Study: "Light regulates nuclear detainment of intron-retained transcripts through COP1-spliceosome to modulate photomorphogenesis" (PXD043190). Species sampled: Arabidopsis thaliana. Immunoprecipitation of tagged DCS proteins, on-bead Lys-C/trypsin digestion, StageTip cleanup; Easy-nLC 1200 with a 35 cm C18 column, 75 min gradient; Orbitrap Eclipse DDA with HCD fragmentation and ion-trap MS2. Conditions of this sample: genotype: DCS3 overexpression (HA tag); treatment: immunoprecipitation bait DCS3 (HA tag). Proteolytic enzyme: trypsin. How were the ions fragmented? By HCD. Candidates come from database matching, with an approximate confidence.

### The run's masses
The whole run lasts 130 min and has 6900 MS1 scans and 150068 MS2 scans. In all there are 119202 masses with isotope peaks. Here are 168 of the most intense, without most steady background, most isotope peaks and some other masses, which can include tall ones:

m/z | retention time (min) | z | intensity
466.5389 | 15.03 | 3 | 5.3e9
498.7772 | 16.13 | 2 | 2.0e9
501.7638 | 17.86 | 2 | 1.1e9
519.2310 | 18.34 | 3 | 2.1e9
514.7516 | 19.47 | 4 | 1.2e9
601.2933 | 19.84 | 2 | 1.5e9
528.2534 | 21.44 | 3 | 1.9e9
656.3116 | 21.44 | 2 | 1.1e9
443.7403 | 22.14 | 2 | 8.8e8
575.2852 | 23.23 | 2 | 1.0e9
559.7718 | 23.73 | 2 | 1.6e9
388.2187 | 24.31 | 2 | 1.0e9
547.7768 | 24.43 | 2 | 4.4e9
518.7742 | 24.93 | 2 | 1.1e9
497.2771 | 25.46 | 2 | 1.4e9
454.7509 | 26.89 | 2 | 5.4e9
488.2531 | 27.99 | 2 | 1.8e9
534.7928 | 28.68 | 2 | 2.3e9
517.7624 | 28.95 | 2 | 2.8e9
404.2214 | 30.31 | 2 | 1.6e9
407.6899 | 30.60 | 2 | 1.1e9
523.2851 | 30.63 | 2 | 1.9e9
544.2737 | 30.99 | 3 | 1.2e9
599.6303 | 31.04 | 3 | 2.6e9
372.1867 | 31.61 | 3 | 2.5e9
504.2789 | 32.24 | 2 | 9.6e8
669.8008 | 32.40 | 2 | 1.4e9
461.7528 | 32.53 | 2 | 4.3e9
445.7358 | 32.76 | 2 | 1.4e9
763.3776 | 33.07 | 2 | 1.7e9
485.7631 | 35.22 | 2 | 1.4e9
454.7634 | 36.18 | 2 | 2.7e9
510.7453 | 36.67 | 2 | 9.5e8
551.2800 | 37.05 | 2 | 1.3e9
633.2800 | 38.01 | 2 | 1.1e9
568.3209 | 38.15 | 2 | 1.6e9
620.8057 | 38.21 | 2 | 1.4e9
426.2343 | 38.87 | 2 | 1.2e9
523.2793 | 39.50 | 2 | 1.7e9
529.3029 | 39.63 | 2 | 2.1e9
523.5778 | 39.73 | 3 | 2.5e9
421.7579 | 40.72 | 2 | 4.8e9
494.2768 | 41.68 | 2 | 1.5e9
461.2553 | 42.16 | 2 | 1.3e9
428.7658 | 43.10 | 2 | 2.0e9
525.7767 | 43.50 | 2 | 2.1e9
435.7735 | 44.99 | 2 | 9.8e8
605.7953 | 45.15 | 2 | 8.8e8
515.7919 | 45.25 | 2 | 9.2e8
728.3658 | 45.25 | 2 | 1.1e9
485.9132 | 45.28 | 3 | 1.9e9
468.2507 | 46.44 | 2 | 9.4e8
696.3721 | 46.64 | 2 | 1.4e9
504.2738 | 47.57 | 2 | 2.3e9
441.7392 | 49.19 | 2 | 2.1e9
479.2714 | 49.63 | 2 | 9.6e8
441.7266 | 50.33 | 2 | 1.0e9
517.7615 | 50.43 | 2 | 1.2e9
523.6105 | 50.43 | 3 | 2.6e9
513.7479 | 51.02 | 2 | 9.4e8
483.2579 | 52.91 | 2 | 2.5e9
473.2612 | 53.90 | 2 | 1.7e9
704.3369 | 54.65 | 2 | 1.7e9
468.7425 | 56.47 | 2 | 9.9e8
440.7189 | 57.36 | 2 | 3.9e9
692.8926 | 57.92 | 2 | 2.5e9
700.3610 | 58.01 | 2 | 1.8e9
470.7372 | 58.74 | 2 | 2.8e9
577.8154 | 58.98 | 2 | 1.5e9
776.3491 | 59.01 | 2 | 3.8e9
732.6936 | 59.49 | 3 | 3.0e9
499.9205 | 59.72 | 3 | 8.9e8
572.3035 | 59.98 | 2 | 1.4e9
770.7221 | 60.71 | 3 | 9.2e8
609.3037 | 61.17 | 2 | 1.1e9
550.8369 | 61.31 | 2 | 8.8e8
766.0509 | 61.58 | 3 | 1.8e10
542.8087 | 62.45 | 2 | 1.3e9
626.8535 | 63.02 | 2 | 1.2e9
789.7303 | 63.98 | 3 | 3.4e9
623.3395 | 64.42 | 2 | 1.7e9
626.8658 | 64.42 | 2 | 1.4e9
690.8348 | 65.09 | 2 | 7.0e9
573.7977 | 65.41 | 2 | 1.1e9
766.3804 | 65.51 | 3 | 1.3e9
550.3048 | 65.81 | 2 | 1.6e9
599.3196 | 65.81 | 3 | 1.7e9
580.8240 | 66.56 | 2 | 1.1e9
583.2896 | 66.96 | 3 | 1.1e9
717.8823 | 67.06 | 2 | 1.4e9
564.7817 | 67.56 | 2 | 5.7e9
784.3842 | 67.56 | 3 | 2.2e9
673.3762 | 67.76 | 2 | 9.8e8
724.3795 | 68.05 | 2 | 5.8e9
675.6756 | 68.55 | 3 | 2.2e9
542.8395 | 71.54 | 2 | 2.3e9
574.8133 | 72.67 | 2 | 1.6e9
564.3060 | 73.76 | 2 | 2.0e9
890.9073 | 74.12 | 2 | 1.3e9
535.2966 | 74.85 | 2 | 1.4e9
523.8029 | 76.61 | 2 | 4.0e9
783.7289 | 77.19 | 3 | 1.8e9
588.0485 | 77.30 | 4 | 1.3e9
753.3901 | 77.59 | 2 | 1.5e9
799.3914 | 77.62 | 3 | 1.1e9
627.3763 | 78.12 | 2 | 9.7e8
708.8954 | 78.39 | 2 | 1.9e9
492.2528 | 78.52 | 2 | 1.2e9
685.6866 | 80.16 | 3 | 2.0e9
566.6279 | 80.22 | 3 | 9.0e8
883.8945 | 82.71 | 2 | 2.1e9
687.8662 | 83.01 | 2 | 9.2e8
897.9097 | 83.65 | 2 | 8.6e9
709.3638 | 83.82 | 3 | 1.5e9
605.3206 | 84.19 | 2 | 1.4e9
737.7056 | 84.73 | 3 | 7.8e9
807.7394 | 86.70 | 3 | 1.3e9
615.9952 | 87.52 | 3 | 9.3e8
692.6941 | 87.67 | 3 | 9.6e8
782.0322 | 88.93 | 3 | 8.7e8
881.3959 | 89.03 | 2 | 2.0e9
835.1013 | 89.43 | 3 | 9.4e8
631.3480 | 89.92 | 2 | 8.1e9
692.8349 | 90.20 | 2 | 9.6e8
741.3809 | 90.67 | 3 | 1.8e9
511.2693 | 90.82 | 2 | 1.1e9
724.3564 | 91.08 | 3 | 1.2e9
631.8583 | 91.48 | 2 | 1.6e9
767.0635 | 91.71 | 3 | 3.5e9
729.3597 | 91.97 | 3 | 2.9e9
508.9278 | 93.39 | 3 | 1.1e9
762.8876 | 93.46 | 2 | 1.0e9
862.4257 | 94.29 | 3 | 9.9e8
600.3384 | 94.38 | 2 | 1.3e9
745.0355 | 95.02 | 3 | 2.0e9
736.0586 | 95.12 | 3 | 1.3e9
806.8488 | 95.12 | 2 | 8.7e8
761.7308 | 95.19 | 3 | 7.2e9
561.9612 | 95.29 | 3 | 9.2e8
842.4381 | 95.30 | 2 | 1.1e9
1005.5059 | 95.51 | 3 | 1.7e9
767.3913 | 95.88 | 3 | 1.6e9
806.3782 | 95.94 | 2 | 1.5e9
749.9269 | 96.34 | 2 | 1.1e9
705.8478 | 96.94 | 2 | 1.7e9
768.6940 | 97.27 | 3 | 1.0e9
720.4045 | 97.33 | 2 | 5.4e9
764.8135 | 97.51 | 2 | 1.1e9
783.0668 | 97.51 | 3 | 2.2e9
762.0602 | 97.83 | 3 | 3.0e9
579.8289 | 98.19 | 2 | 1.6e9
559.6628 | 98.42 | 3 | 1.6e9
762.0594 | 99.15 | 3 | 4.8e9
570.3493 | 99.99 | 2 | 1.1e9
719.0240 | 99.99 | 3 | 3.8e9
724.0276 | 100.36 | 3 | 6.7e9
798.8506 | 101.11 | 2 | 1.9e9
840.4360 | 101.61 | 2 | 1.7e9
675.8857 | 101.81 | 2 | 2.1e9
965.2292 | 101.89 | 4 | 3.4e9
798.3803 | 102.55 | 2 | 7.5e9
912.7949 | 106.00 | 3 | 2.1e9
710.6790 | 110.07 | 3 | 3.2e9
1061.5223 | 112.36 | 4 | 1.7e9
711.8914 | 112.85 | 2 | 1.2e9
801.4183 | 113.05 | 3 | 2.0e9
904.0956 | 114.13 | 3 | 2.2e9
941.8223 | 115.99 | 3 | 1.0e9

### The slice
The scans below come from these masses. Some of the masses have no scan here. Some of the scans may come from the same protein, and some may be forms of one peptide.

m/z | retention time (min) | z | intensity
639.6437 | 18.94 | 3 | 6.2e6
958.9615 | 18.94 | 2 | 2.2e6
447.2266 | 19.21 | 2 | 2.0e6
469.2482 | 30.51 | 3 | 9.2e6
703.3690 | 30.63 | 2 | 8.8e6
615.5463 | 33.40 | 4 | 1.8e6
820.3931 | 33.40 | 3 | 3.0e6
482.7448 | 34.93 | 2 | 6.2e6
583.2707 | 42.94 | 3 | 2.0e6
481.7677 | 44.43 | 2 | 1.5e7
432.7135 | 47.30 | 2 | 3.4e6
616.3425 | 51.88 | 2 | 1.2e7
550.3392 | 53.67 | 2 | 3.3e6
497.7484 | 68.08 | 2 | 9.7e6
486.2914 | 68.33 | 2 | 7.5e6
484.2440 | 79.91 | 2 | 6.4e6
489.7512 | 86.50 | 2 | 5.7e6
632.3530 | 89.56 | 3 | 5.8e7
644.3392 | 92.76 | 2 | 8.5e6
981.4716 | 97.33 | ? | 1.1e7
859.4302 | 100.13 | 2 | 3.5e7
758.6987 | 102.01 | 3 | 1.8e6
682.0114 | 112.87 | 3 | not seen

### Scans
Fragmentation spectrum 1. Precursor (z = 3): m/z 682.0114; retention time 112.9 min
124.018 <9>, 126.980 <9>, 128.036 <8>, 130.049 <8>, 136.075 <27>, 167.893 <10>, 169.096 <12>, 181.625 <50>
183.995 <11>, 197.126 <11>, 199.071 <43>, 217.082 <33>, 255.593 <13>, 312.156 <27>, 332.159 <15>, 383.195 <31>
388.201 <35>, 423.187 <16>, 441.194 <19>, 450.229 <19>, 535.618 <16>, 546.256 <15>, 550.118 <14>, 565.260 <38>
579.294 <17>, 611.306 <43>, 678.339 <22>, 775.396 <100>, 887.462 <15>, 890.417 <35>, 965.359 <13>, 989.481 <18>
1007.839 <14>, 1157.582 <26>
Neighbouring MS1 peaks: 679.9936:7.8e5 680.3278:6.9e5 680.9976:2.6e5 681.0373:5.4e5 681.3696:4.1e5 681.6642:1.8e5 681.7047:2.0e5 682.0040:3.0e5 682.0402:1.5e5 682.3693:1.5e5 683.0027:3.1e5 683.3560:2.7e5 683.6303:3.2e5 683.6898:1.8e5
Peak identities:
* 450.23 = y4
* 565.26 = y5
* 678.34 = y6
* 775.40 = y7
* 388.20 = y7++
* 890.42 = y8
* 989.48 = y9
* 1157.58 = y11
* 579.29 = y11++
* 312.16 = b3
* 441.19 = b4
* 611.31 = b6
* 887.46 = b8
* 423.19 = b4-H2O
* 197.13 = a2
* 169.10 = internal PA
* 199.07 = internal SE-H2O
* 217.08 = internal SE
* 332.16 = internal YPA
* 383.20 = internal PAVD
* 136.08 = immonium Y
Match: [-17.0265]-QISELGIYPAVDPLDSTSR
Confidence: 0.99
Protein: ATP synthase subunit beta-1, mitochondrial (At5g08670, P83483) (or a close relative)

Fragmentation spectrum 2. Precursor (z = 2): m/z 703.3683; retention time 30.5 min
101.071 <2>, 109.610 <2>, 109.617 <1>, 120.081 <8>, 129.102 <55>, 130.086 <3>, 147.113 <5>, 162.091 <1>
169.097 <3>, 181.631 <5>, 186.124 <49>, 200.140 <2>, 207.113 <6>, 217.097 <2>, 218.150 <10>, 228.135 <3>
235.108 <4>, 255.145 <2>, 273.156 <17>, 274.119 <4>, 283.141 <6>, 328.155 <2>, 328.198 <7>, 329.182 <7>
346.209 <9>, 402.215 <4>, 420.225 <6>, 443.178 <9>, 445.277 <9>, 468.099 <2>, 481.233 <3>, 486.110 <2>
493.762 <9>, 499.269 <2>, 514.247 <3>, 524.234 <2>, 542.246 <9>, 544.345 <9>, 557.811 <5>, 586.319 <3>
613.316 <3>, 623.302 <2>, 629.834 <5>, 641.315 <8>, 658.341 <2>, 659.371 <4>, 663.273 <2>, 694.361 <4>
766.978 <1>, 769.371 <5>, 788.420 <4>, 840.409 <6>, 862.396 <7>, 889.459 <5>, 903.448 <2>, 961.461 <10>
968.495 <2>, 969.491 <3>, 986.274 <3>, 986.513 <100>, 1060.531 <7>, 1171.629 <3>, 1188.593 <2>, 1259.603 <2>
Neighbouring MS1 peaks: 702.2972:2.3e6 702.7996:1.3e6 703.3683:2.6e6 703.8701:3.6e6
Peak identities:
* 147.11 = y1
* 218.15 = y2
* 346.21 = y3
* 445.28 = y4
* 544.35 = y5
* 659.37 = y6
* 788.42 = y7
* 889.46 = y8
* 986.51 = y9
* 493.76 = y9++
* 557.81 = y10++
* 1171.63 = y11
* 586.32 = y11++
* 629.83 = y12++
* 235.11 = b2
* 420.23 = b4
* 862.40 = b8
* 961.46 = b9
* 481.23 = b9++
* 1060.53 = b10
* 1188.59 = b11
* 129.10 = y1-H2O
* 130.09 = y1-NH3
* 200.14 = y2-H2O
* 328.20 = y3-H2O
* 329.18 = y3-NH3
* 968.50 = y9-H2O
* 969.49 = y9-NH3
* 217.10 = b2-H2O
* 274.12 = b3-H2O
* 402.22 = b4-H2O
* 499.27 = b5-H2O
* 207.11 = a2
* 694.36 = precursor-H2O++
* 186.12 = internal GK
* 228.14 = internal VQ
* 255.15 = internal SGK-H2O
* 273.16 = internal SGK
* 443.18 = internal PTED
* 542.25 = internal PTEDV
* 641.32 = internal PTEDVV
* 101.07 = immonium Q
* 120.08 = immonium F
Match: FSGKPTEDVVQAK
Confidence: 0.99
Protein: hypothetical protein (At5g20140, A0A654G2X2)

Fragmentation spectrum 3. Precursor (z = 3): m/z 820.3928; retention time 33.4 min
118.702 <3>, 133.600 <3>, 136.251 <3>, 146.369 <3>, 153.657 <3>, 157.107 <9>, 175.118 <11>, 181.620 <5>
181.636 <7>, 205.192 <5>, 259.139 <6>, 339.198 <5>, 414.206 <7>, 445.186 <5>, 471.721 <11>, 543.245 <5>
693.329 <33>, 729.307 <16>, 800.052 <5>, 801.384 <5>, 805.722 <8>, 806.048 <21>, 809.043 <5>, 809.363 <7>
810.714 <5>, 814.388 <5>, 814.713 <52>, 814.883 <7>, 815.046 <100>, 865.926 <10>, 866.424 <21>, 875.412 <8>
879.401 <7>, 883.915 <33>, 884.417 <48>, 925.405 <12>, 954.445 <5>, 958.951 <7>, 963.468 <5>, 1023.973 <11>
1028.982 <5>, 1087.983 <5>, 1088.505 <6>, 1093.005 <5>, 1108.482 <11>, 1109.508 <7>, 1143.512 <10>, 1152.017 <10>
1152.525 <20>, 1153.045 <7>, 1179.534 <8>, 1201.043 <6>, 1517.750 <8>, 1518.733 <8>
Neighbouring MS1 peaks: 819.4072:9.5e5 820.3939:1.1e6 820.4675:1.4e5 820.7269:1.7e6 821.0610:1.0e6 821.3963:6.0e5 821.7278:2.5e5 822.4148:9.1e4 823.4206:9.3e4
Peak identities:
* 175.12 = y1
* 693.33 = y7
* 879.40 = y9
* 1108.48 = y11
* 1179.53 = y12
* 1517.75 = y15
* 865.93 = y17++
* 958.95 = y19++
* 1087.98 = y21++
* 1152.02 = y22++
* 414.21 = b3
* 543.25 = b4
* 729.31 = b6
* 471.72 = b8++
* 883.92 = b16++
* 157.11 = y1-H2O
* 259.14 = y2-NH3
* 1143.51 = y22-NH3++
* 925.41 = b8-NH3
* 875.41 = b16-NH3++
* 954.45 = b18-NH3++
* 814.39 = precursor-H2O+++
* 814.71 = precursor-NH3+++
* 339.20 = internal PLQ
* 815.05 = precursor-NH3+++ 13C
* 866.42 = y17++ 13C
* 884.42 = b16++ 13C
* 1152.53 = y22++ 13C
Match: RQEEGEGRPLQATQADASMGATR
Confidence: 0.90
Protein: Cell division protein FtsZ homolog 2-2, chloroplastic (FTSZ2-2, Q9LXJ0)

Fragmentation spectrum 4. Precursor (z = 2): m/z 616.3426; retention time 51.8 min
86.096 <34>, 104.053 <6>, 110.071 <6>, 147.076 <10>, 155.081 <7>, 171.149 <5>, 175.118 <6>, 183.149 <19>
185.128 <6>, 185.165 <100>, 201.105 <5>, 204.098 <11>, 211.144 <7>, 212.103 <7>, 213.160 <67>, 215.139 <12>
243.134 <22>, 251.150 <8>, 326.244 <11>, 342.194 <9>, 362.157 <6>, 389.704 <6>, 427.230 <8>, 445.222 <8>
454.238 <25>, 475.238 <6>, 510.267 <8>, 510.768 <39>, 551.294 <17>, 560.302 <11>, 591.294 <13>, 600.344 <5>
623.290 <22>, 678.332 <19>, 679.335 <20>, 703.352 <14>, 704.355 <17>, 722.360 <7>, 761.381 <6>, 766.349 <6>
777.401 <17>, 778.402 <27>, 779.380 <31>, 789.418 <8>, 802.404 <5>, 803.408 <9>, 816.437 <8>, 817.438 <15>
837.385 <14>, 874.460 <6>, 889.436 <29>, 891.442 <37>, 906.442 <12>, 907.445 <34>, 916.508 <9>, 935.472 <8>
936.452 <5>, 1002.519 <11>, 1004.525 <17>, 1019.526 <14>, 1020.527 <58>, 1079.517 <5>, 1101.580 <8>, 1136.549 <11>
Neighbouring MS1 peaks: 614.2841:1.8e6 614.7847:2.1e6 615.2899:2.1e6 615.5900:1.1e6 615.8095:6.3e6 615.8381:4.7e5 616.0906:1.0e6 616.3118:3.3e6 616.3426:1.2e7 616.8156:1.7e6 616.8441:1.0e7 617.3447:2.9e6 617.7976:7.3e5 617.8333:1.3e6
Peak identities:
* 147.08 = y1
* 204.10 = y2
* 454.24 = y4
* 591.29 = y5
* 678.33 = y6
* 777.40 = y7
* 906.44 = y8
* 1019.53 = y9
* 510.27 = y9++
* 213.16 = b2
* 326.24 = b3
* 185.17 = a2
* 362.16 = internal SHH
* 475.24 = internal SHHL
* 86.10 = immonium L/I
* 110.07 = immonium H
Match: LVLEVSHHLGQ
Confidence: 0.99
Protein: ATP synthase subunit beta-1, mitochondrial (At5g08670, P83483) (or a close relative)

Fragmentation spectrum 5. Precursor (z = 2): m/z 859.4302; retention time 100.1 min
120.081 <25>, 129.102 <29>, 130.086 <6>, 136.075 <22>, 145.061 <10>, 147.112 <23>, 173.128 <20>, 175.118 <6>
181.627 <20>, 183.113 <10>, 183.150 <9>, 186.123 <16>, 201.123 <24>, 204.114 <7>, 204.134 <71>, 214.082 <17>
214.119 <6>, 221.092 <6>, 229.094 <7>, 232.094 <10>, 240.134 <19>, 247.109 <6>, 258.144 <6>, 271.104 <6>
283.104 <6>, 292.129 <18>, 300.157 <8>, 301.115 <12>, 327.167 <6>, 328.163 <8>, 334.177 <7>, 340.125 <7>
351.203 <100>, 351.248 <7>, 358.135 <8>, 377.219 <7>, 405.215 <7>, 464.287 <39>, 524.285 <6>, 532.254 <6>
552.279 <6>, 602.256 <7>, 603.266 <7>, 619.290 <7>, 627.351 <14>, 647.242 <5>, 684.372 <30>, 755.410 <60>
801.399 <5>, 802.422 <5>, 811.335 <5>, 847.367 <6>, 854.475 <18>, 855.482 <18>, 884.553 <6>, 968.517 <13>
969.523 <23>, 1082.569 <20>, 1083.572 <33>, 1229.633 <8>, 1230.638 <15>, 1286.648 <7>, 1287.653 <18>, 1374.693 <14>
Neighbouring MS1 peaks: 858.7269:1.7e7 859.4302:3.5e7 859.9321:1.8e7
Peak identities:
* 147.11 = y1
* 204.13 = y2
* 351.20 = y3
* 464.29 = y4
* 627.35 = y5
* 684.37 = y6
* 755.41 = y7
* 854.48 = y8
* 968.52 = y9
* 1082.57 = y10
* 1229.63 = y11
* 1286.65 = y12
* 201.12 = b2
* 258.14 = b3
* 129.10 = y1-H2O
* 130.09 = y1-NH3
* 186.12 = y2-H2O
* 334.18 = y3-NH3
* 183.11 = b2-H2O
* 240.13 = b3-H2O
* 327.17 = b4-H2O
* 847.37 = b9-NH3
* 173.13 = a2
* 145.06 = internal SG
* 214.08 = internal SGS-H2O
* 214.12 = internal NV
* 221.09 = internal GY
* 229.09 = internal NN
* 232.09 = internal SGS
* 292.13 = internal SGF
* 328.16 = internal NNV
* 405.22 = internal AGYI
* 120.08 = immonium F
* 136.08 = immonium Y
* 855.48 = y8 13C
Match: LSGSSGFNNVAGYIFGK
Confidence: 0.99
Protein: hypothetical protein (At5g20140, A0A654G2X2)

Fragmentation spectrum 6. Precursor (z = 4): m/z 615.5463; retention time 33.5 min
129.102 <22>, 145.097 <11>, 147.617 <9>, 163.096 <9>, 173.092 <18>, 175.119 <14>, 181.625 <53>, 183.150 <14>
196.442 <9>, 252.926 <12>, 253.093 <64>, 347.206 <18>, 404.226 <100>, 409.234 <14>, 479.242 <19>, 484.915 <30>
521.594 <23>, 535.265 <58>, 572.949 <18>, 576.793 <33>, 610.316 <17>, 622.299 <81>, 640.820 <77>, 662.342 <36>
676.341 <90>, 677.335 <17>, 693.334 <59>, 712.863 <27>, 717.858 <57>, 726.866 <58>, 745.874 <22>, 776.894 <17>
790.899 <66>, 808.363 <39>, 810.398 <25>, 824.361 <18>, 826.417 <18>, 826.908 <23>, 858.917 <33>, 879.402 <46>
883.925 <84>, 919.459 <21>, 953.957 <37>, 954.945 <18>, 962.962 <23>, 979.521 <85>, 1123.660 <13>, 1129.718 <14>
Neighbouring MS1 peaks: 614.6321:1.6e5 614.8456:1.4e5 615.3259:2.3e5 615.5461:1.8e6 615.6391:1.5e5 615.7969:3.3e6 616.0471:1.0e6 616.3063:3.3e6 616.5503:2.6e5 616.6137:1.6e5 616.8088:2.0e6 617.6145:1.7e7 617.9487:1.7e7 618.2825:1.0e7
The same neutral mass as scan 3, at another charge and at about the same time. Recurring here: that scan's b16++, y1, y7 and y9.
Peak identities:
* 175.12 = y1
* 347.21 = y3
* 404.23 = y4
* 535.27 = y5
* 622.30 = y6
* 693.33 = y7
* 808.36 = y8
* 879.40 = y9
* 576.79 = b10++
* 640.82 = b11++
* 676.34 = b12++
* 726.87 = b13++
* 484.92 = b13+++
* 790.90 = b14++
* 826.42 = b15++
* 883.93 = b16++
* 919.46 = b17++
* 962.96 = b18++
* 717.86 = b13-H2O++
* 953.96 = b18-H2O++
* 145.10 = internal AT-CO
* 173.09 = internal AT
Match: RQEEGEGRPLQATQADASMGATR
Confidence: 0.99
Protein: Cell division protein FtsZ homolog 2-2, chloroplastic (FTSZ2-2, Q9LXJ0)

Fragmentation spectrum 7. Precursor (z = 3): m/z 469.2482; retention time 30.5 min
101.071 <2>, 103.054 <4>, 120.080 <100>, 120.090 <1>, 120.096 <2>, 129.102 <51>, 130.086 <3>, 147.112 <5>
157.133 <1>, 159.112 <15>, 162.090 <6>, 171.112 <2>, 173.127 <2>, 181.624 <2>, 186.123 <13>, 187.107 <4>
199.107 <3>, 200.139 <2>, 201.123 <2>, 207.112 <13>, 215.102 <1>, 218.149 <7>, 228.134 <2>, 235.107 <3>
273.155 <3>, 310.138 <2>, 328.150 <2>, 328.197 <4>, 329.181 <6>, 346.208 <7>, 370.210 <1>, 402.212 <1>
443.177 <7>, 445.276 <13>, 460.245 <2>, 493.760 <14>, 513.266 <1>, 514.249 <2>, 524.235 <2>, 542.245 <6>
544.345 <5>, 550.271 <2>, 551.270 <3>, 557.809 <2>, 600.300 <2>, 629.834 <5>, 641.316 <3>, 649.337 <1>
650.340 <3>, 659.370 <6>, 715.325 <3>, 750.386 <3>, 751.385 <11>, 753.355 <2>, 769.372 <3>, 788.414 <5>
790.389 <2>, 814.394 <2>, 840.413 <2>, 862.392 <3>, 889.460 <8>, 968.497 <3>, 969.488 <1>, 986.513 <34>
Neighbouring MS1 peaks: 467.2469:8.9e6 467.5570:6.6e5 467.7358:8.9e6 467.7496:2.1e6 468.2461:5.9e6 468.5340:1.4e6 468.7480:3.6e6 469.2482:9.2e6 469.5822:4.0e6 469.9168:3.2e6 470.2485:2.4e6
Same neutral mass as scan 2, in a different charge state and at about the same time. The peaks in common include scan 2's y5, y6, y7, y8, y9, y9++, y10++ and y12++.
Peak identities:
* 147.11 = y1
* 218.15 = y2
* 346.21 = y3
* 445.28 = y4
* 544.35 = y5
* 659.37 = y6
* 788.41 = y7
* 889.46 = y8
* 986.51 = y9
* 493.76 = y9++
* 557.81 = y10++
* 629.83 = y12++
* 235.11 = b2
* 862.39 = b8
* 129.10 = y1-H2O
* 130.09 = y1-NH3
* 200.14 = y2-H2O
* 201.12 = y2-NH3
* 328.20 = y3-H2O
* 329.18 = y3-NH3
* 968.50 = y9-H2O
* 969.49 = y9-NH3
* 402.21 = b4-H2O
* 207.11 = a2
* 171.11 = internal PT-CO
* 186.12 = internal GK
* 187.11 = internal DV-CO
* 199.11 = internal PT
* 215.10 = internal DV
* 228.13 = internal VQ
* 273.16 = internal SGK
* 310.14 = internal PTE-H2O
* 328.15 = internal PTE
* 370.21 = internal SGKP
* 443.18 = internal PTED
* 542.25 = internal PTEDV
* 641.32 = internal PTEDVV
* 101.07 = immonium Q
* 120.08 = immonium F
Match: FSGKPTEDVVQAK
Confidence: 0.99
Protein: hypothetical protein (At5g20140, A0A654G2X2)

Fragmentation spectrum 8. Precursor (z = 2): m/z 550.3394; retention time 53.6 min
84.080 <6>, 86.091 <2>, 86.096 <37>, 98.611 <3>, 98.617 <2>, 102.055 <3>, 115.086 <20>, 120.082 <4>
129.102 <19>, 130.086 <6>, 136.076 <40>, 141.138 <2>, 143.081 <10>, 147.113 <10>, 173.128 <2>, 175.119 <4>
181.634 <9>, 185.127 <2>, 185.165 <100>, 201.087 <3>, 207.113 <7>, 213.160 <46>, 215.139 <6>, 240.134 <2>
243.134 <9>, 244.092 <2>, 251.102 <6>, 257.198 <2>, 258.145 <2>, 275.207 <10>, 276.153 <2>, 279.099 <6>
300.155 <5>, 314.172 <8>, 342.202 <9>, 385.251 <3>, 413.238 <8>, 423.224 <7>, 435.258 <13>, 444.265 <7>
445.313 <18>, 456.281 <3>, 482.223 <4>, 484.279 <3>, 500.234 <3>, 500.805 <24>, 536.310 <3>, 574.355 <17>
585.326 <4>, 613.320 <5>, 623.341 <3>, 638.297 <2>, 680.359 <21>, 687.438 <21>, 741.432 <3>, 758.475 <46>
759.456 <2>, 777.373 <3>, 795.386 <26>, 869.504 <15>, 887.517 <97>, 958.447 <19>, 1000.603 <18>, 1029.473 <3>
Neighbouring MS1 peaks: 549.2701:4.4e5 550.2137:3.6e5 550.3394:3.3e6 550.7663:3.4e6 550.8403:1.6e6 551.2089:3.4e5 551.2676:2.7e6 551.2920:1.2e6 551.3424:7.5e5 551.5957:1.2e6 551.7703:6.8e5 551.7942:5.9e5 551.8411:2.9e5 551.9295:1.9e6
Peak identities:
* 147.11 = y1
* 275.21 = y2
* 445.31 = y4
* 574.36 = y5
* 687.44 = y6
* 758.48 = y7
* 887.52 = y8
* 444.27 = y8++
* 1000.60 = y9
* 500.81 = y9++
* 213.16 = b2
* 342.20 = b3
* 413.24 = b4
* 129.10 = y1-H2O
* 130.09 = y1-NH3
* 257.20 = y2-H2O
* 869.50 = y8-H2O
* 435.26 = y8-H2O++
* 185.17 = a2
* 185.13 = internal AL
* 201.09 = internal EA
* 215.14 = internal LE-CO
* 243.13 = internal LE
* 300.16 = internal LEG
* 314.17 = internal LEA
* 84.08 = immonium K-NH3
* 86.10 = immonium L/I
* 102.06 = immonium E
Match: VLEALEGLKK
Confidence: 0.99
Protein: Small ribosomal subunit protein bS20c (AT9943_LOCUS11094, A0A7G2ELT2)
Probably mixed in: AAYDGSLFEK [z=2] - b2 143.08, y2 276.15, y3 423.22, y4 536.31, y5 623.34, y6 680.36, y7 795.39, y8 958.45

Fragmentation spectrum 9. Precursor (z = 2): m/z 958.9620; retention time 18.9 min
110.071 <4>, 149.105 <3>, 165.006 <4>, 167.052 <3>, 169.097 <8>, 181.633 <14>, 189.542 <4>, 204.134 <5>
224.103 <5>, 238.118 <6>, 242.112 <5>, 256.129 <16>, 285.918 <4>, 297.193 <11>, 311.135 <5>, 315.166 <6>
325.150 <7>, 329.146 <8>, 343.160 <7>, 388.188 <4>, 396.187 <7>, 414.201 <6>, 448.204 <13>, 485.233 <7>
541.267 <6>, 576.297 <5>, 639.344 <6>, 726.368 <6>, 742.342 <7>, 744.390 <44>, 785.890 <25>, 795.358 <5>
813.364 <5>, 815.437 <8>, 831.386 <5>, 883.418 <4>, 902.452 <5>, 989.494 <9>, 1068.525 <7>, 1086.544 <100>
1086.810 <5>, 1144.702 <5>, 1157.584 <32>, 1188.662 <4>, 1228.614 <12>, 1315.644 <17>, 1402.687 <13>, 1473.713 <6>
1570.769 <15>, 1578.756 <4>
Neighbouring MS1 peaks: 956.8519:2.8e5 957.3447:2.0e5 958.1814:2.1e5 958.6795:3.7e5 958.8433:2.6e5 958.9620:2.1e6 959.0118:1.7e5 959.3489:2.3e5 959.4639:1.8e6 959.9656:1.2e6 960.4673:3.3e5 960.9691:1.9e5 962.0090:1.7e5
Peak identities:
* 204.13 = y2
* 448.20 = y4
* 576.30 = y5
* 744.39 = y7
* 815.44 = y8
* 902.45 = y9
* 989.49 = y10
* 1086.54 = y11
* 1157.58 = y12
* 1228.61 = y13
* 1315.64 = y14
* 1402.69 = y15
* 1473.71 = y16
* 1570.77 = y17
* 785.89 = y17++
* 831.39 = b10
* 315.17 = y3-H2O
* 726.37 = y7-H2O
* 1068.53 = y11-H2O
* 242.11 = b3-H2O
* 329.15 = b4-H2O
* 742.34 = b9-H2O
* 813.36 = b10-H2O
* 169.10 = internal PA
* 238.12 = internal SPA-H2O
* 256.13 = internal SPA
* 297.19 = internal PAK
* 343.16 = internal SSPA
* 414.20 = internal PASSA
* 485.23 = internal PASSAA
Match: ATSSPASSAAPSSAPAKDEGK
Confidence: 0.99
Protein: ATP synthase subunit beta-1, mitochondrial (At5g08670, P83483) (or a close relative)

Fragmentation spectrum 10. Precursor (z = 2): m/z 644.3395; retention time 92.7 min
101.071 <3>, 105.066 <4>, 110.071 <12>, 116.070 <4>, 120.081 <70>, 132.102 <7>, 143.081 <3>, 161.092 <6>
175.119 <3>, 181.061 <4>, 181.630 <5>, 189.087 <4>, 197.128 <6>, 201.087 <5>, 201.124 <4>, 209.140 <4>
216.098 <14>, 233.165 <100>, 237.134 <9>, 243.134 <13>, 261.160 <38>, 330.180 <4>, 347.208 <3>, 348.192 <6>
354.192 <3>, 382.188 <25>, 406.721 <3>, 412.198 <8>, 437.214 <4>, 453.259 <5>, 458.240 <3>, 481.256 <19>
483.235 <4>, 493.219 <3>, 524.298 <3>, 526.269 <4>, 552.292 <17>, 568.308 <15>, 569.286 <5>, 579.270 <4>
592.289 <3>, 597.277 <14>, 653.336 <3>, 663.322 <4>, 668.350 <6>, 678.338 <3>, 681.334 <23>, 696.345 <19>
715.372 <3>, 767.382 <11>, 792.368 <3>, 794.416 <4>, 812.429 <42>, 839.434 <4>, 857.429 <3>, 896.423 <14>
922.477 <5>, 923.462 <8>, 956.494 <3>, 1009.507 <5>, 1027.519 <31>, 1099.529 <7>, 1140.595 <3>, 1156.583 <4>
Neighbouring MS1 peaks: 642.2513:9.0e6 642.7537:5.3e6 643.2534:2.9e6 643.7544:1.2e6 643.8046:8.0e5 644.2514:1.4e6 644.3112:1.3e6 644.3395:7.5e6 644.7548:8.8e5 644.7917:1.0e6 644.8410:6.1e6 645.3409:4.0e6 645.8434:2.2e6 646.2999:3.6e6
Peak identities:
* 132.10 = y1
* 568.31 = y5
* 715.37 = y6
* 812.43 = y7
* 406.72 = y7++
* 1140.60 = y10
* 261.16 = b2
* 348.19 = b3
* 857.43 = b7
* 956.49 = b8
* 1027.52 = b9
* 1156.58 = b10
* 243.13 = y2-H2O
* 794.42 = y7-H2O
* 922.48 = y8-H2O
* 923.46 = y8-NH3
* 330.18 = b3-H2O
* 458.24 = b4-H2O
* 1009.51 = b9-H2O
* 233.17 = a2
* 201.09 = internal AE
* 201.12 = internal LS
* 209.14 = internal HV-CO
* 216.10 = internal SQ
* 237.13 = internal HV
* 382.19 = internal PFH
* 437.21 = internal HVAE
* 481.26 = internal PFHV
* 552.29 = internal PFHVA
* 681.33 = internal PFHVAE
* 101.07 = immonium Q
* 110.07 = immonium H
* 120.08 = immonium F
Match: FLSQPFHVAEI
Confidence: 0.99
Protein: ATP synthase subunit beta-1, mitochondrial (At5g08670, P83483) (or a close relative)

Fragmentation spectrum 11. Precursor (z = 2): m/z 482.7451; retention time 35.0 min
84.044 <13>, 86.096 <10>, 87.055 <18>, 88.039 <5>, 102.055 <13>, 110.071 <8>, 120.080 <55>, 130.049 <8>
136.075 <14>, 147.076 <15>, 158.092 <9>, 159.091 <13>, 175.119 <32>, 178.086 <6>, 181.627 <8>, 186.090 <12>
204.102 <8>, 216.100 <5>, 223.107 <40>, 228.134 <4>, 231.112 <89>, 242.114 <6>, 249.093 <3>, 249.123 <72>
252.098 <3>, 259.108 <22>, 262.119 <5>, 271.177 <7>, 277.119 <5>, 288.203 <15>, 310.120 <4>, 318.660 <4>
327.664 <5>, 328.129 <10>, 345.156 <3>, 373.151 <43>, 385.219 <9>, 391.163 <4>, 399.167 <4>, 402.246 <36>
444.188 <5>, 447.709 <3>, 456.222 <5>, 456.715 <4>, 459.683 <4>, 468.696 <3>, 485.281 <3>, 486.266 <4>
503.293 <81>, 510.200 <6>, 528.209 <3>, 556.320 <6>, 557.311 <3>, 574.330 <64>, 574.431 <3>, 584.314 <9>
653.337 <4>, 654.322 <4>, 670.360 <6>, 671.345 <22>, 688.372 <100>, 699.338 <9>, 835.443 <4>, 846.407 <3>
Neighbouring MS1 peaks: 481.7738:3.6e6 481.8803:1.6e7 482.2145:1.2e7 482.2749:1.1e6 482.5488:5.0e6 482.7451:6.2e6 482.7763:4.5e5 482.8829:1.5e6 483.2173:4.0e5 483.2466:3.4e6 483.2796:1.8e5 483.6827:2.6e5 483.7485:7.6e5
Peak identities:
* 175.12 = y1
* 288.20 = y2
* 402.25 = y3
* 503.29 = y4
* 574.33 = y5
* 688.37 = y6
* 835.44 = y7
* 277.12 = b2
* 391.16 = b3
* 158.09 = y1-NH3
* 271.18 = y2-NH3
* 385.22 = y3-NH3
* 485.28 = y4-H2O
* 486.27 = y4-NH3
* 556.32 = y5-H2O
* 670.36 = y6-H2O
* 671.35 = y6-NH3
* 259.11 = b2-H2O
* 373.15 = b3-H2O
* 444.19 = b4-H2O
* 102.06 = a1
* 249.12 = a2
* 216.10 = internal TN
* 228.13 = internal NI
* 262.12 = internal FN
* 84.04 = immonium E-H2O
* 86.10 = immonium L/I
* 87.06 = immonium N
* 120.08 = immonium F
Match: EFNATNIR
Confidence: 0.99
Protein: Phospho-2-dehydro-3-deoxyheptonate aldolase 1, chloroplastic (DHS1, P29976)

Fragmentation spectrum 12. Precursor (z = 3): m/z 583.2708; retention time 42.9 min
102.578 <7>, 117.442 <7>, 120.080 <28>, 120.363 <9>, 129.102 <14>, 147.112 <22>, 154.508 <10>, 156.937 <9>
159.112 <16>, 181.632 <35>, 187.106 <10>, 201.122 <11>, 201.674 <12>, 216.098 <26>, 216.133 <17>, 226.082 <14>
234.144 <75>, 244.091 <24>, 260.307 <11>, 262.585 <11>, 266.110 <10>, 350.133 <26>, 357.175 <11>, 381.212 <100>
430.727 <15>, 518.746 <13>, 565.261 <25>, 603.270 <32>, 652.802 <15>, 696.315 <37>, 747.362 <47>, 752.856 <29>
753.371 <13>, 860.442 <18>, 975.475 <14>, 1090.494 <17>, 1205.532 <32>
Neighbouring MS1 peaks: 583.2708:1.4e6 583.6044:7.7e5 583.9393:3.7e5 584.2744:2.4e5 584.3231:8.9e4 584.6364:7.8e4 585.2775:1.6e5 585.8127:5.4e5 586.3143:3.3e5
Peak identities:
* 747.36 = y6
* 860.44 = y7
* 430.73 = y7++
* 975.48 = y8
* 1090.49 = y9
* 1205.53 = y10
* 603.27 = y10++
* 652.80 = y11++
* 696.32 = y12++
* 752.86 = y13++
* 244.09 = b2
* 357.18 = b3
* 226.08 = b2-H2O
* 216.10 = a2
* 159.11 = internal SV-CO
* 187.11 = internal SV
* 201.12 = internal IS
Match: NEISVDDDIGEEKER
Confidence: 0.99
Protein: hypothetical protein (AT9943_LOCUS1679, A0A7G2DXE0)

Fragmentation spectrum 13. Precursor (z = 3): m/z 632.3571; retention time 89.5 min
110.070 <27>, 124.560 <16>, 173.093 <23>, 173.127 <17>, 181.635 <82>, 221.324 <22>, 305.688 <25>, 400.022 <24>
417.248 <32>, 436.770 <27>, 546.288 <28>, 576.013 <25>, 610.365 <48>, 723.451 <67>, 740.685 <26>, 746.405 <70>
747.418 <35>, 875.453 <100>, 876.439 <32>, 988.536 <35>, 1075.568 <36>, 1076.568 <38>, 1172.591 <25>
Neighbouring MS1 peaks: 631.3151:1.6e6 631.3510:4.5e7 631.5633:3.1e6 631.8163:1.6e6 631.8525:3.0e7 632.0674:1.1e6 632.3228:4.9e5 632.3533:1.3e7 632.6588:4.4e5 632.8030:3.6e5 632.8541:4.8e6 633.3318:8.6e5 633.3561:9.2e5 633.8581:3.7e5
Peak identities:
* 417.25 = y3
* 546.29 = y4
* 746.41 = y6
* 875.45 = y7
* 988.54 = y8
* 1075.57 = y9
* 610.37 = b5
* 305.69 = b5++
* 723.45 = b6
* 1076.57 = y9 13C
Match: KRPIDIPSIESIEELR
Confidence: 0.99
Protein: Kinesin-like protein KIN-5D (KIN5D, Q9LZU5)

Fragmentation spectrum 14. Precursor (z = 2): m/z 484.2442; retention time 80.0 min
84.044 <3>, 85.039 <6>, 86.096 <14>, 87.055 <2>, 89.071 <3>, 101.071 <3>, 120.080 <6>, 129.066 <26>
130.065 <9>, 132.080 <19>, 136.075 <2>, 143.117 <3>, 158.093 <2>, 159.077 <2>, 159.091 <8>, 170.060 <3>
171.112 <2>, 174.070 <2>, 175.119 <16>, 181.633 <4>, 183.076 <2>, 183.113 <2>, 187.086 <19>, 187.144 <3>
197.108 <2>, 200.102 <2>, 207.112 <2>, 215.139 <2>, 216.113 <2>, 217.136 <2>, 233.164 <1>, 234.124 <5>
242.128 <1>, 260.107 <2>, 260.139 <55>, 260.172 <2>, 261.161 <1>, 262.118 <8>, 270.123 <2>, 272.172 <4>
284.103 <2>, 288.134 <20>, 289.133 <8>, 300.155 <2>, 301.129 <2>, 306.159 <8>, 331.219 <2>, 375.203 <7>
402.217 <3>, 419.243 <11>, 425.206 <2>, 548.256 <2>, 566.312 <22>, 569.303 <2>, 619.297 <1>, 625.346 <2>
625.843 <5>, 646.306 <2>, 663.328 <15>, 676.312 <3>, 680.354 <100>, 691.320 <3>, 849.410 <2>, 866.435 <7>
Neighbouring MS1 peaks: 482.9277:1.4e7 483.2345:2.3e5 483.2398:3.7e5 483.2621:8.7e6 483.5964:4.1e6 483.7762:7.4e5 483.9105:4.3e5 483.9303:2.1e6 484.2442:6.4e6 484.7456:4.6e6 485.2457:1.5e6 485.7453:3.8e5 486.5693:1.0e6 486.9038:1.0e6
Peak identities:
* 175.12 = y1
* 306.16 = y2
* 419.24 = y3
* 566.31 = y4
* 680.35 = y5
* 866.44 = y6
* 288.13 = b2
* 158.09 = y1-NH3
* 289.13 = y2-NH3
* 402.22 = y3-NH3
* 663.33 = y5-NH3
* 849.41 = y6-NH3
* 425.21 = y6-NH3++
* 270.12 = b2-H2O
* 260.14 = a2
* 233.16 = internal FI-CO
* 234.12 = internal NF-CO
* 261.16 = internal FI
* 262.12 = internal NF
* 301.13 = internal WN
* 375.20 = internal NFI
* 86.10 = immonium L/I
* 87.06 = immonium N
* 120.08 = immonium F
* 159.09 = immonium W
Match: TWNFIMR
Confidence: 0.99
Protein: hypothetical protein (At5g20140, A0A654G2X2)

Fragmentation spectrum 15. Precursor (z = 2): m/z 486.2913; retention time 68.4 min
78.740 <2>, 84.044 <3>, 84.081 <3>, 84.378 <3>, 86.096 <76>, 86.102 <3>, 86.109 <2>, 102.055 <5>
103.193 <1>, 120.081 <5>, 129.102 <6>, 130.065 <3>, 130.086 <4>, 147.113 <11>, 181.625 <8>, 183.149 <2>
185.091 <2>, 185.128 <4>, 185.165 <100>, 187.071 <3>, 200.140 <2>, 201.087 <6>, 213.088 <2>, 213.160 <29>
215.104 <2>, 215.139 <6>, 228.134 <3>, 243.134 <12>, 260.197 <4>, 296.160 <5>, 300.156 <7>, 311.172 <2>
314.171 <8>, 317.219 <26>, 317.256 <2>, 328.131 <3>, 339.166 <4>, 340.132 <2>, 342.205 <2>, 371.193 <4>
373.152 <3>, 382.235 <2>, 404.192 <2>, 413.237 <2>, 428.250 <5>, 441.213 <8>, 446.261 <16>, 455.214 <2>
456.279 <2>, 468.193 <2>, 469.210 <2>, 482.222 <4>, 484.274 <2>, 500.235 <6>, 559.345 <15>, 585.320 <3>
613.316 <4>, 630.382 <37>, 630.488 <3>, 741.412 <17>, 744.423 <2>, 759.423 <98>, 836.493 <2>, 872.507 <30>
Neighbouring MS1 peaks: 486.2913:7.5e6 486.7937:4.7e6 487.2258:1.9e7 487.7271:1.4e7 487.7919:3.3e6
Relative to scan 8, the neutral mass is about 128.10 Da lighter. The peaks in common include that scan's b2, b3, b4 and y1. Shifted by that mass: scan 8's y4 to 317.22 (y3 here), y5 to 446.26 (y4 here), y6 to 559.35 (y5 here), y7 to 630.38 (y6 here), y8 to 759.42 (y7 here).
Peak identities:
* 147.11 = y1
* 260.20 = y2
* 317.22 = y3
* 446.26 = y4
* 559.35 = y5
* 630.38 = y6
* 759.42 = y7
* 872.51 = y8
* 213.16 = b2
* 342.21 = b3
* 413.24 = b4
* 129.10 = y1-H2O
* 130.09 = y1-NH3
* 428.25 = y4-H2O
* 741.41 = y7-H2O
* 185.17 = a2
* 185.13 = internal AL
* 187.07 = internal EG
* 201.09 = internal EA
* 215.14 = internal LE-CO
* 243.13 = internal LE
* 296.16 = internal LEA-H2O
* 300.16 = internal LEG
* 314.17 = internal LEA
* 371.19 = internal ALEG
* 84.04 = immonium E-H2O
* 84.08 = immonium K-NH3
* 86.10 = immonium L/I
* 102.06 = immonium E
Match: VLEALEGLK
Confidence: 0.99
Protein: Small ribosomal subunit protein bS20c (AT9943_LOCUS11094, A0A7G2ELT2)

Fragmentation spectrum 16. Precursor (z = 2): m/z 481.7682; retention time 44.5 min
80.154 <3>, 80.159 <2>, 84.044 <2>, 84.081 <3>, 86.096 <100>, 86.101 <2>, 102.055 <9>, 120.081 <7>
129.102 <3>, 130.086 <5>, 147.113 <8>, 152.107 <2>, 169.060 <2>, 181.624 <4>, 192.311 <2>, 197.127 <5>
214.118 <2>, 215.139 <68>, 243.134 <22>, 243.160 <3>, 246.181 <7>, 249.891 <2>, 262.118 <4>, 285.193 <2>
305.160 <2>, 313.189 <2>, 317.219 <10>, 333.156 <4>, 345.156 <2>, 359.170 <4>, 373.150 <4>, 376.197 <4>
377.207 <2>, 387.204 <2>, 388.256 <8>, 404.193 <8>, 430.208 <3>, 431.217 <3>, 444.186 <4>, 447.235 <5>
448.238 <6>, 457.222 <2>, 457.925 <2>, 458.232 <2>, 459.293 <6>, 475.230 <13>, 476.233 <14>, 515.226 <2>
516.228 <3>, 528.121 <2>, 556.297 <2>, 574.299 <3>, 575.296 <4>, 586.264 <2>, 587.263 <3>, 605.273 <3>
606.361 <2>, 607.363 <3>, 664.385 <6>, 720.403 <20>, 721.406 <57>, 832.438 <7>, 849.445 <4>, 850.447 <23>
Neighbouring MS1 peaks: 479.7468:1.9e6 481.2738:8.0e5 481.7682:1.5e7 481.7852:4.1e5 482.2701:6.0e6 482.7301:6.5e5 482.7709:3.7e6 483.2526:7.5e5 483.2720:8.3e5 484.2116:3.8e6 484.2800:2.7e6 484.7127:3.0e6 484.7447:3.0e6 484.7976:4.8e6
Peak identities:
* 147.11 = y1
* 246.18 = y2
* 317.22 = y3
* 388.26 = y4
* 459.29 = y5
* 606.36 = y6
* 720.40 = y8
* 849.45 = y9
* 243.13 = b2
* 129.10 = y1-H2O
* 130.09 = y1-NH3
* 215.14 = a2
* 214.12 = internal AAA
* 262.12 = internal GGF
* 313.19 = internal AAAV
* 333.16 = internal GGFA
* 84.04 = immonium E-H2O
* 84.08 = immonium K-NH3
* 86.10 = immonium L/I
* 102.06 = immonium E
* 120.08 = immonium F
Match: LEGGFAAAVK
Confidence: 0.99
Protein: hypothetical protein (At5g20140, A0A654G2X2)

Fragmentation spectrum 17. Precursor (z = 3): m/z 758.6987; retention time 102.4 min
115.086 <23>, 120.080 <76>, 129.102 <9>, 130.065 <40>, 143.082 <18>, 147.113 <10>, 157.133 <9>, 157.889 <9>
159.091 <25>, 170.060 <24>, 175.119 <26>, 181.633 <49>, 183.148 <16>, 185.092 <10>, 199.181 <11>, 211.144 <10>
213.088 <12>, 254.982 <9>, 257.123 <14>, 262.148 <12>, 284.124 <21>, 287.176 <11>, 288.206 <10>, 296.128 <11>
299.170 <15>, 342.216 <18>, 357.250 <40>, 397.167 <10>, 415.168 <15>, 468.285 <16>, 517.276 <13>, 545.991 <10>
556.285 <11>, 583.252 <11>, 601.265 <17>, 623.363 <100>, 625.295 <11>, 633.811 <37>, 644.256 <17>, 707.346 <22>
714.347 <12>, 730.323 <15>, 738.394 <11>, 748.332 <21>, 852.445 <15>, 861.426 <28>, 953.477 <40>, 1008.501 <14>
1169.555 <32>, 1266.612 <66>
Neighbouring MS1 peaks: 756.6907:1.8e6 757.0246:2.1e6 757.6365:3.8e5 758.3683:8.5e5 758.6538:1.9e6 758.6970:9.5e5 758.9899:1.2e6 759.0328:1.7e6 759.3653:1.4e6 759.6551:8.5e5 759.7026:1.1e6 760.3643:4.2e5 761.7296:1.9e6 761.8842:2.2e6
Peak identities:
* 175.12 = y1
* 288.21 = y2
* 623.36 = y5
* 738.39 = y6
* 852.45 = y7
* 953.48 = y8
* 1169.56 = y10
* 1266.61 = y11
* 633.81 = y11++
* 707.35 = y12++
* 748.33 = b7
* 861.43 = b8
* 1008.50 = b9
* 625.30 = y11-NH3++
* 730.32 = b7-H2O
* 185.09 = internal PS
* 213.09 = internal PD
* 284.12 = internal PDA
* 415.17 = internal PDAM
* 601.27 = internal PDAMSV
* 644.26 = internal PSETND
* 120.08 = immonium F
Match: FPDAMSVIFPSETNDPTHLR
Confidence: 0.99
Protein: Small ribosomal subunit protein bS20c (AT9943_LOCUS11094, A0A7G2ELT2)

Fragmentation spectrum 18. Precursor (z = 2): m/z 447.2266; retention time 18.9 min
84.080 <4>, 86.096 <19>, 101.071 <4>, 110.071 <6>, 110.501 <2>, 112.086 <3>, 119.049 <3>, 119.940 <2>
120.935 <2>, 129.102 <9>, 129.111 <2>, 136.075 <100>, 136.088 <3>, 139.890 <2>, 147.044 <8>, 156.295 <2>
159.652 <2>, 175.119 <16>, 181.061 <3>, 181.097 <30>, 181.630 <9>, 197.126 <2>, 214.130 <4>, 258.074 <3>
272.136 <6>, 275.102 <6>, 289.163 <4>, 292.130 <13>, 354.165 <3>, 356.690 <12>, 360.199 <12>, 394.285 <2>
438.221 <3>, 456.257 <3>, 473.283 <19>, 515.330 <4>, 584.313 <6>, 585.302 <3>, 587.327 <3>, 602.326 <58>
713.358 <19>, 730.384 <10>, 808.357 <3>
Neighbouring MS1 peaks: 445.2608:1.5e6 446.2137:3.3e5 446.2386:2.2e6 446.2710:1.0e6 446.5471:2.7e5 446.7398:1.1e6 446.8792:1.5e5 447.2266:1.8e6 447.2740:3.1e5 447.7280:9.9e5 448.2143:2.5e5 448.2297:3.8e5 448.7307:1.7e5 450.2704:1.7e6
Peak identities:
* 175.12 = y1
* 289.16 = y2
* 360.20 = y3
* 473.28 = y4
* 602.33 = y5
* 730.38 = y6
* 292.13 = b2
* 272.14 = y2-NH3
* 456.26 = y4-NH3
* 584.31 = y5-H2O
* 585.30 = y5-NH3
* 713.36 = y6-NH3
* 356.69 = y6-H2O++
* 275.10 = b2-NH3
* 438.22 = precursor-H2O++
* 86.10 = immonium L/I
* 101.07 = immonium Q
* 112.09 = immonium R-NH3
* 136.08 = immonium Y
Match: YQELANR
Confidence: 0.99
Protein: Phospho-2-dehydro-3-deoxyheptonate aldolase 1, chloroplastic (DHS1, P29976)

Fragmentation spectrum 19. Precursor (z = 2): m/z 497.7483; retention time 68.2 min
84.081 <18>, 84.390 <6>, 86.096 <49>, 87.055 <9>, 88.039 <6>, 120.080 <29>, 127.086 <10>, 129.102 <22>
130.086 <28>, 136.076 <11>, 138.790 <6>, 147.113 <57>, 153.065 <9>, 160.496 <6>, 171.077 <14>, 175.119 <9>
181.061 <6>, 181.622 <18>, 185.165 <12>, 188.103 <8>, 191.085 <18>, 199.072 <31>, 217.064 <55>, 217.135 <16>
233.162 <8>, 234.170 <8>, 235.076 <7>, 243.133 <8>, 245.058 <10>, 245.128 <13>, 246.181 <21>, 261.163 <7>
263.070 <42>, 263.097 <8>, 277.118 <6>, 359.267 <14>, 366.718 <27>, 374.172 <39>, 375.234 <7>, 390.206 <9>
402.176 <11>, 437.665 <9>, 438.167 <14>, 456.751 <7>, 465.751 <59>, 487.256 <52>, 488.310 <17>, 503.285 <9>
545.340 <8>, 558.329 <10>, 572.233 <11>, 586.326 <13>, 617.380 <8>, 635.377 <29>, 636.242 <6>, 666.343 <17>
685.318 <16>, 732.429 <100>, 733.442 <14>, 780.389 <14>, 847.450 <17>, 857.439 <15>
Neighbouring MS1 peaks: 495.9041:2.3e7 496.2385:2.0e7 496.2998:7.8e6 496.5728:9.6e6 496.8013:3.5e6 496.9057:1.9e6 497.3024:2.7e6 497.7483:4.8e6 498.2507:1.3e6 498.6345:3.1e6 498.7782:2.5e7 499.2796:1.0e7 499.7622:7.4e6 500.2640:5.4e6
Peak identities:
* 147.11 = y1
* 246.18 = y2
* 359.27 = y3
* 488.31 = y4
* 635.38 = y5
* 732.43 = y6
* 366.72 = y6++
* 847.45 = y7
* 263.07 = b2
* 129.10 = y1-H2O
* 130.09 = y1-NH3
* 199.07 = b2-CH4SO
* 245.06 = b2-H2O
* 572.23 = b5-CH4SO
* 685.32 = b6-CH4SO
* 235.08 = a2
* 465.75 = precursor-CH4SO++
* 374.17 = internal PFE
* 487.26 = internal PFEL
* 586.33 = internal PFELV
* 84.08 = immonium K-NH3
* 86.10 = immonium L/I
* 88.04 = immonium D
* 120.08 = immonium F
Match: M[+15.9949]DPFELVK
Confidence: 0.99
Protein: Phospho-2-dehydro-3-deoxyheptonate aldolase 1, chloroplastic (DHS1, P29976)

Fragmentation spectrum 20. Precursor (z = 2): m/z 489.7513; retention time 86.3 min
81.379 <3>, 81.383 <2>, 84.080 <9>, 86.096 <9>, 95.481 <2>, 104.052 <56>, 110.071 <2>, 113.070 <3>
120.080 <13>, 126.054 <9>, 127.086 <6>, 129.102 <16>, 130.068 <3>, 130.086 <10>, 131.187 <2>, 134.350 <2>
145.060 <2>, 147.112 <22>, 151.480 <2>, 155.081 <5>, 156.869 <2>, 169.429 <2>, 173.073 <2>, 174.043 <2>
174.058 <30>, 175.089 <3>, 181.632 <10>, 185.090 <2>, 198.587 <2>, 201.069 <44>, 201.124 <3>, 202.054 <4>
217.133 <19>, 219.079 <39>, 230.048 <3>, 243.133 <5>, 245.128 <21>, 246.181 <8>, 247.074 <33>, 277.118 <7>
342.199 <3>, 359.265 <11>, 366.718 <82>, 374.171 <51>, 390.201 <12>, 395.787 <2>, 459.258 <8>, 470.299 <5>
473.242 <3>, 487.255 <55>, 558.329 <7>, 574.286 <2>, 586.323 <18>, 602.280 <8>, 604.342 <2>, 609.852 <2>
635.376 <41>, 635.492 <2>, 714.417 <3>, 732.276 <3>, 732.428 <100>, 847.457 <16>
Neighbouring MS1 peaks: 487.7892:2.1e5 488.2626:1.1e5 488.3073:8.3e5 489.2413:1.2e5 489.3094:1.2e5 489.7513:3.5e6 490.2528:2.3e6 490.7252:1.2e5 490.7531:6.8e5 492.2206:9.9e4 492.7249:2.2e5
Against scan 19, this peptide measures about 15.99 Da lighter. Shared peaks include scan 19's y1, y2, y3, y5, y6, y6++ and y7. Moved by the same mass: scan 19's b2 to 247.07.
Peak identities:
* 147.11 = y1
* 246.18 = y2
* 359.27 = y3
* 635.38 = y5
* 732.43 = y6
* 366.72 = y6++
* 847.46 = y7
* 247.07 = b2
* 129.10 = y1-H2O
* 130.09 = y1-NH3
* 470.30 = y4-H2O
* 714.42 = y6-H2O
* 219.08 = a2
* 217.13 = internal PF-CO
* 243.13 = internal EL
* 245.13 = internal PF
* 277.12 = internal FE
* 342.20 = internal ELV
* 374.17 = internal PFE
* 390.20 = internal FEL
* 487.26 = internal PFEL
* 586.32 = internal PFELV
* 84.08 = immonium K-NH3
* 86.10 = immonium L/I
* 104.05 = immonium M
* 120.08 = immonium F
Match: MDPFELVK
Confidence: 0.99
Protein: Phospho-2-dehydro-3-deoxyheptonate aldolase 1, chloroplastic (DHS1, P29976)

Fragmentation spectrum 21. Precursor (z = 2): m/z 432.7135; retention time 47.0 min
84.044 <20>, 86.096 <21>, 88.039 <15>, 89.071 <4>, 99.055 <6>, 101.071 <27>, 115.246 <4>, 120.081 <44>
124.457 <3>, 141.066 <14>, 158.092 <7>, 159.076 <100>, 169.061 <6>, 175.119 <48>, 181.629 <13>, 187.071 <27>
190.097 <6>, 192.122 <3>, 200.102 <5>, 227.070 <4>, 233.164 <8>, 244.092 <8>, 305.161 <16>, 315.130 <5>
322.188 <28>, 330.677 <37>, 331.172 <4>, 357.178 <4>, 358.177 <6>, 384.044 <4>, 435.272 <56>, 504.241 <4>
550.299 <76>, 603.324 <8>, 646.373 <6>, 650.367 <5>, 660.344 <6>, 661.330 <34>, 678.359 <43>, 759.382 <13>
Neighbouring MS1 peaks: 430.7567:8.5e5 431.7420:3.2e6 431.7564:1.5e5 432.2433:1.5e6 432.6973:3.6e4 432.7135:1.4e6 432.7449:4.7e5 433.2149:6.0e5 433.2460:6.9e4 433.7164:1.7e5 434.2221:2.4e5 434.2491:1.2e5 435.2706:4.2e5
Peak identities:
* 175.12 = y1
* 322.19 = y2
* 435.27 = y3
* 550.30 = y4
* 678.36 = y5
* 187.07 = b2
* 315.13 = b3
* 158.09 = y1-NH3
* 305.16 = y2-NH3
* 660.34 = y5-H2O
* 661.33 = y5-NH3
* 330.68 = y5-H2O++
* 331.17 = y5-NH3++
* 169.06 = b2-H2O
* 88.04 = a1
* 159.08 = a2
* 200.10 = internal AQ
* 244.09 = internal QD
* 357.18 = internal QDL
* 84.04 = immonium Q-NH3
* 86.10 = immonium L/I
* 101.07 = immonium Q
* 120.08 = immonium F
Match: DAQDLFR
Confidence: 0.99
Protein: Dolichyl-diphosphooligosaccharide--protein glycosyltransferase subunit DAD1 (DAD1, Q39080)

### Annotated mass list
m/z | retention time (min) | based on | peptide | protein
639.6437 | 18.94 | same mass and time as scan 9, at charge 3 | ATSSPASSAAPSSAPAKDEGK | At5g08670 (or a close relative)
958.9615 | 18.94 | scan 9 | ATSSPASSAAPSSAPAKDEGK | At5g08670 (or a close relative)
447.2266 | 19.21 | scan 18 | YQELANR | DHS1
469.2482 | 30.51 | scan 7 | FSGKPTEDVVQAK | hypothetical protein (A0A654G2X2)
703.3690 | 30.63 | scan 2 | FSGKPTEDVVQAK | hypothetical protein (A0A654G2X2)
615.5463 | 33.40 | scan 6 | RQEEGEGRPLQATQADASMGATR | FTSZ2-2
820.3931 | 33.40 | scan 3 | RQEEGEGRPLQATQADASMGATR | FTSZ2-2
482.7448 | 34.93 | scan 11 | EFNATNIR | DHS1
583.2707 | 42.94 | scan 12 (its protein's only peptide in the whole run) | NEISVDDDIGEEKER | hypothetical protein (A0A7G2DXE0) (rests on one peptide)
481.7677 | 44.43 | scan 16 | LEGGFAAAVK | hypothetical protein (A0A654G2X2)
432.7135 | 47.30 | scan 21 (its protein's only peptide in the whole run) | DAQDLFR | DAD1 (rests on one peptide)
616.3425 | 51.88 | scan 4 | LVLEVSHHLGQ | At5g08670 (or a close relative)
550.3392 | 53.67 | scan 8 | VLEALEGLKK | Small ribosomal subunit protein bS20c (A0A7G2ELT2)
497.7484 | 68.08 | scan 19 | M[+15.9949]DPFELVK | DHS1
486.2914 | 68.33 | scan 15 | VLEALEGLK | Small ribosomal subunit protein bS20c (A0A7G2ELT2)
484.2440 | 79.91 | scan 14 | TWNFIMR | hypothetical protein (A0A654G2X2)
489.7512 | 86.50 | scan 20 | MDPFELVK | DHS1
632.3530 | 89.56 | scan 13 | KRPIDIPSIESIEELR | KIN5D
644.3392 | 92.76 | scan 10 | FLSQPFHVAEI | At5g08670 (or a close relative)
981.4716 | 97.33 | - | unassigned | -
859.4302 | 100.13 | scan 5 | LSGSSGFNNVAGYIFGK | hypothetical protein (A0A654G2X2)
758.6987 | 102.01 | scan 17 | FPDAMSVIFPSETNDPTHLR | Small ribosomal subunit protein bS20c (A0A7G2ELT2)
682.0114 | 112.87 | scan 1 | [-17.0265]-QISELGIYPAVDPLDSTSR | At5g08670 (or a close relative)

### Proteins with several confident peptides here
- Scans 1, 4, 9 and 10: 4 peptides of ATP synthase subunit beta-1, mitochondrial (At5g08670, P83483). These scans cover residues 52-72, 120-130, 415-433 and 490-500 of its 556 residues. Each could also come from a close relative.
- Scans 2, 5, 7, 14 and 16: 4 peptides of hypothetical protein (At5g20140, A0A654G2X2). These scans cover residues 237-253, 307-329 and 359-365 of its 378 residues.
- Scans 8, 15 and 17: 3 peptides of Small ribosomal subunit protein bS20c (AT9943_LOCUS11094, A0A7G2ELT2). These scans cover residues 471-490 and 953-962 of its 1037 residues.
- Scans 11, 18, 19 and 20: 3 peptides of Phospho-2-dehydro-3-deoxyheptonate aldolase 1, chloroplastic (DHS1, P29976). These scans cover residues 145-152, 269-275 and 365-372 of its 525 residues.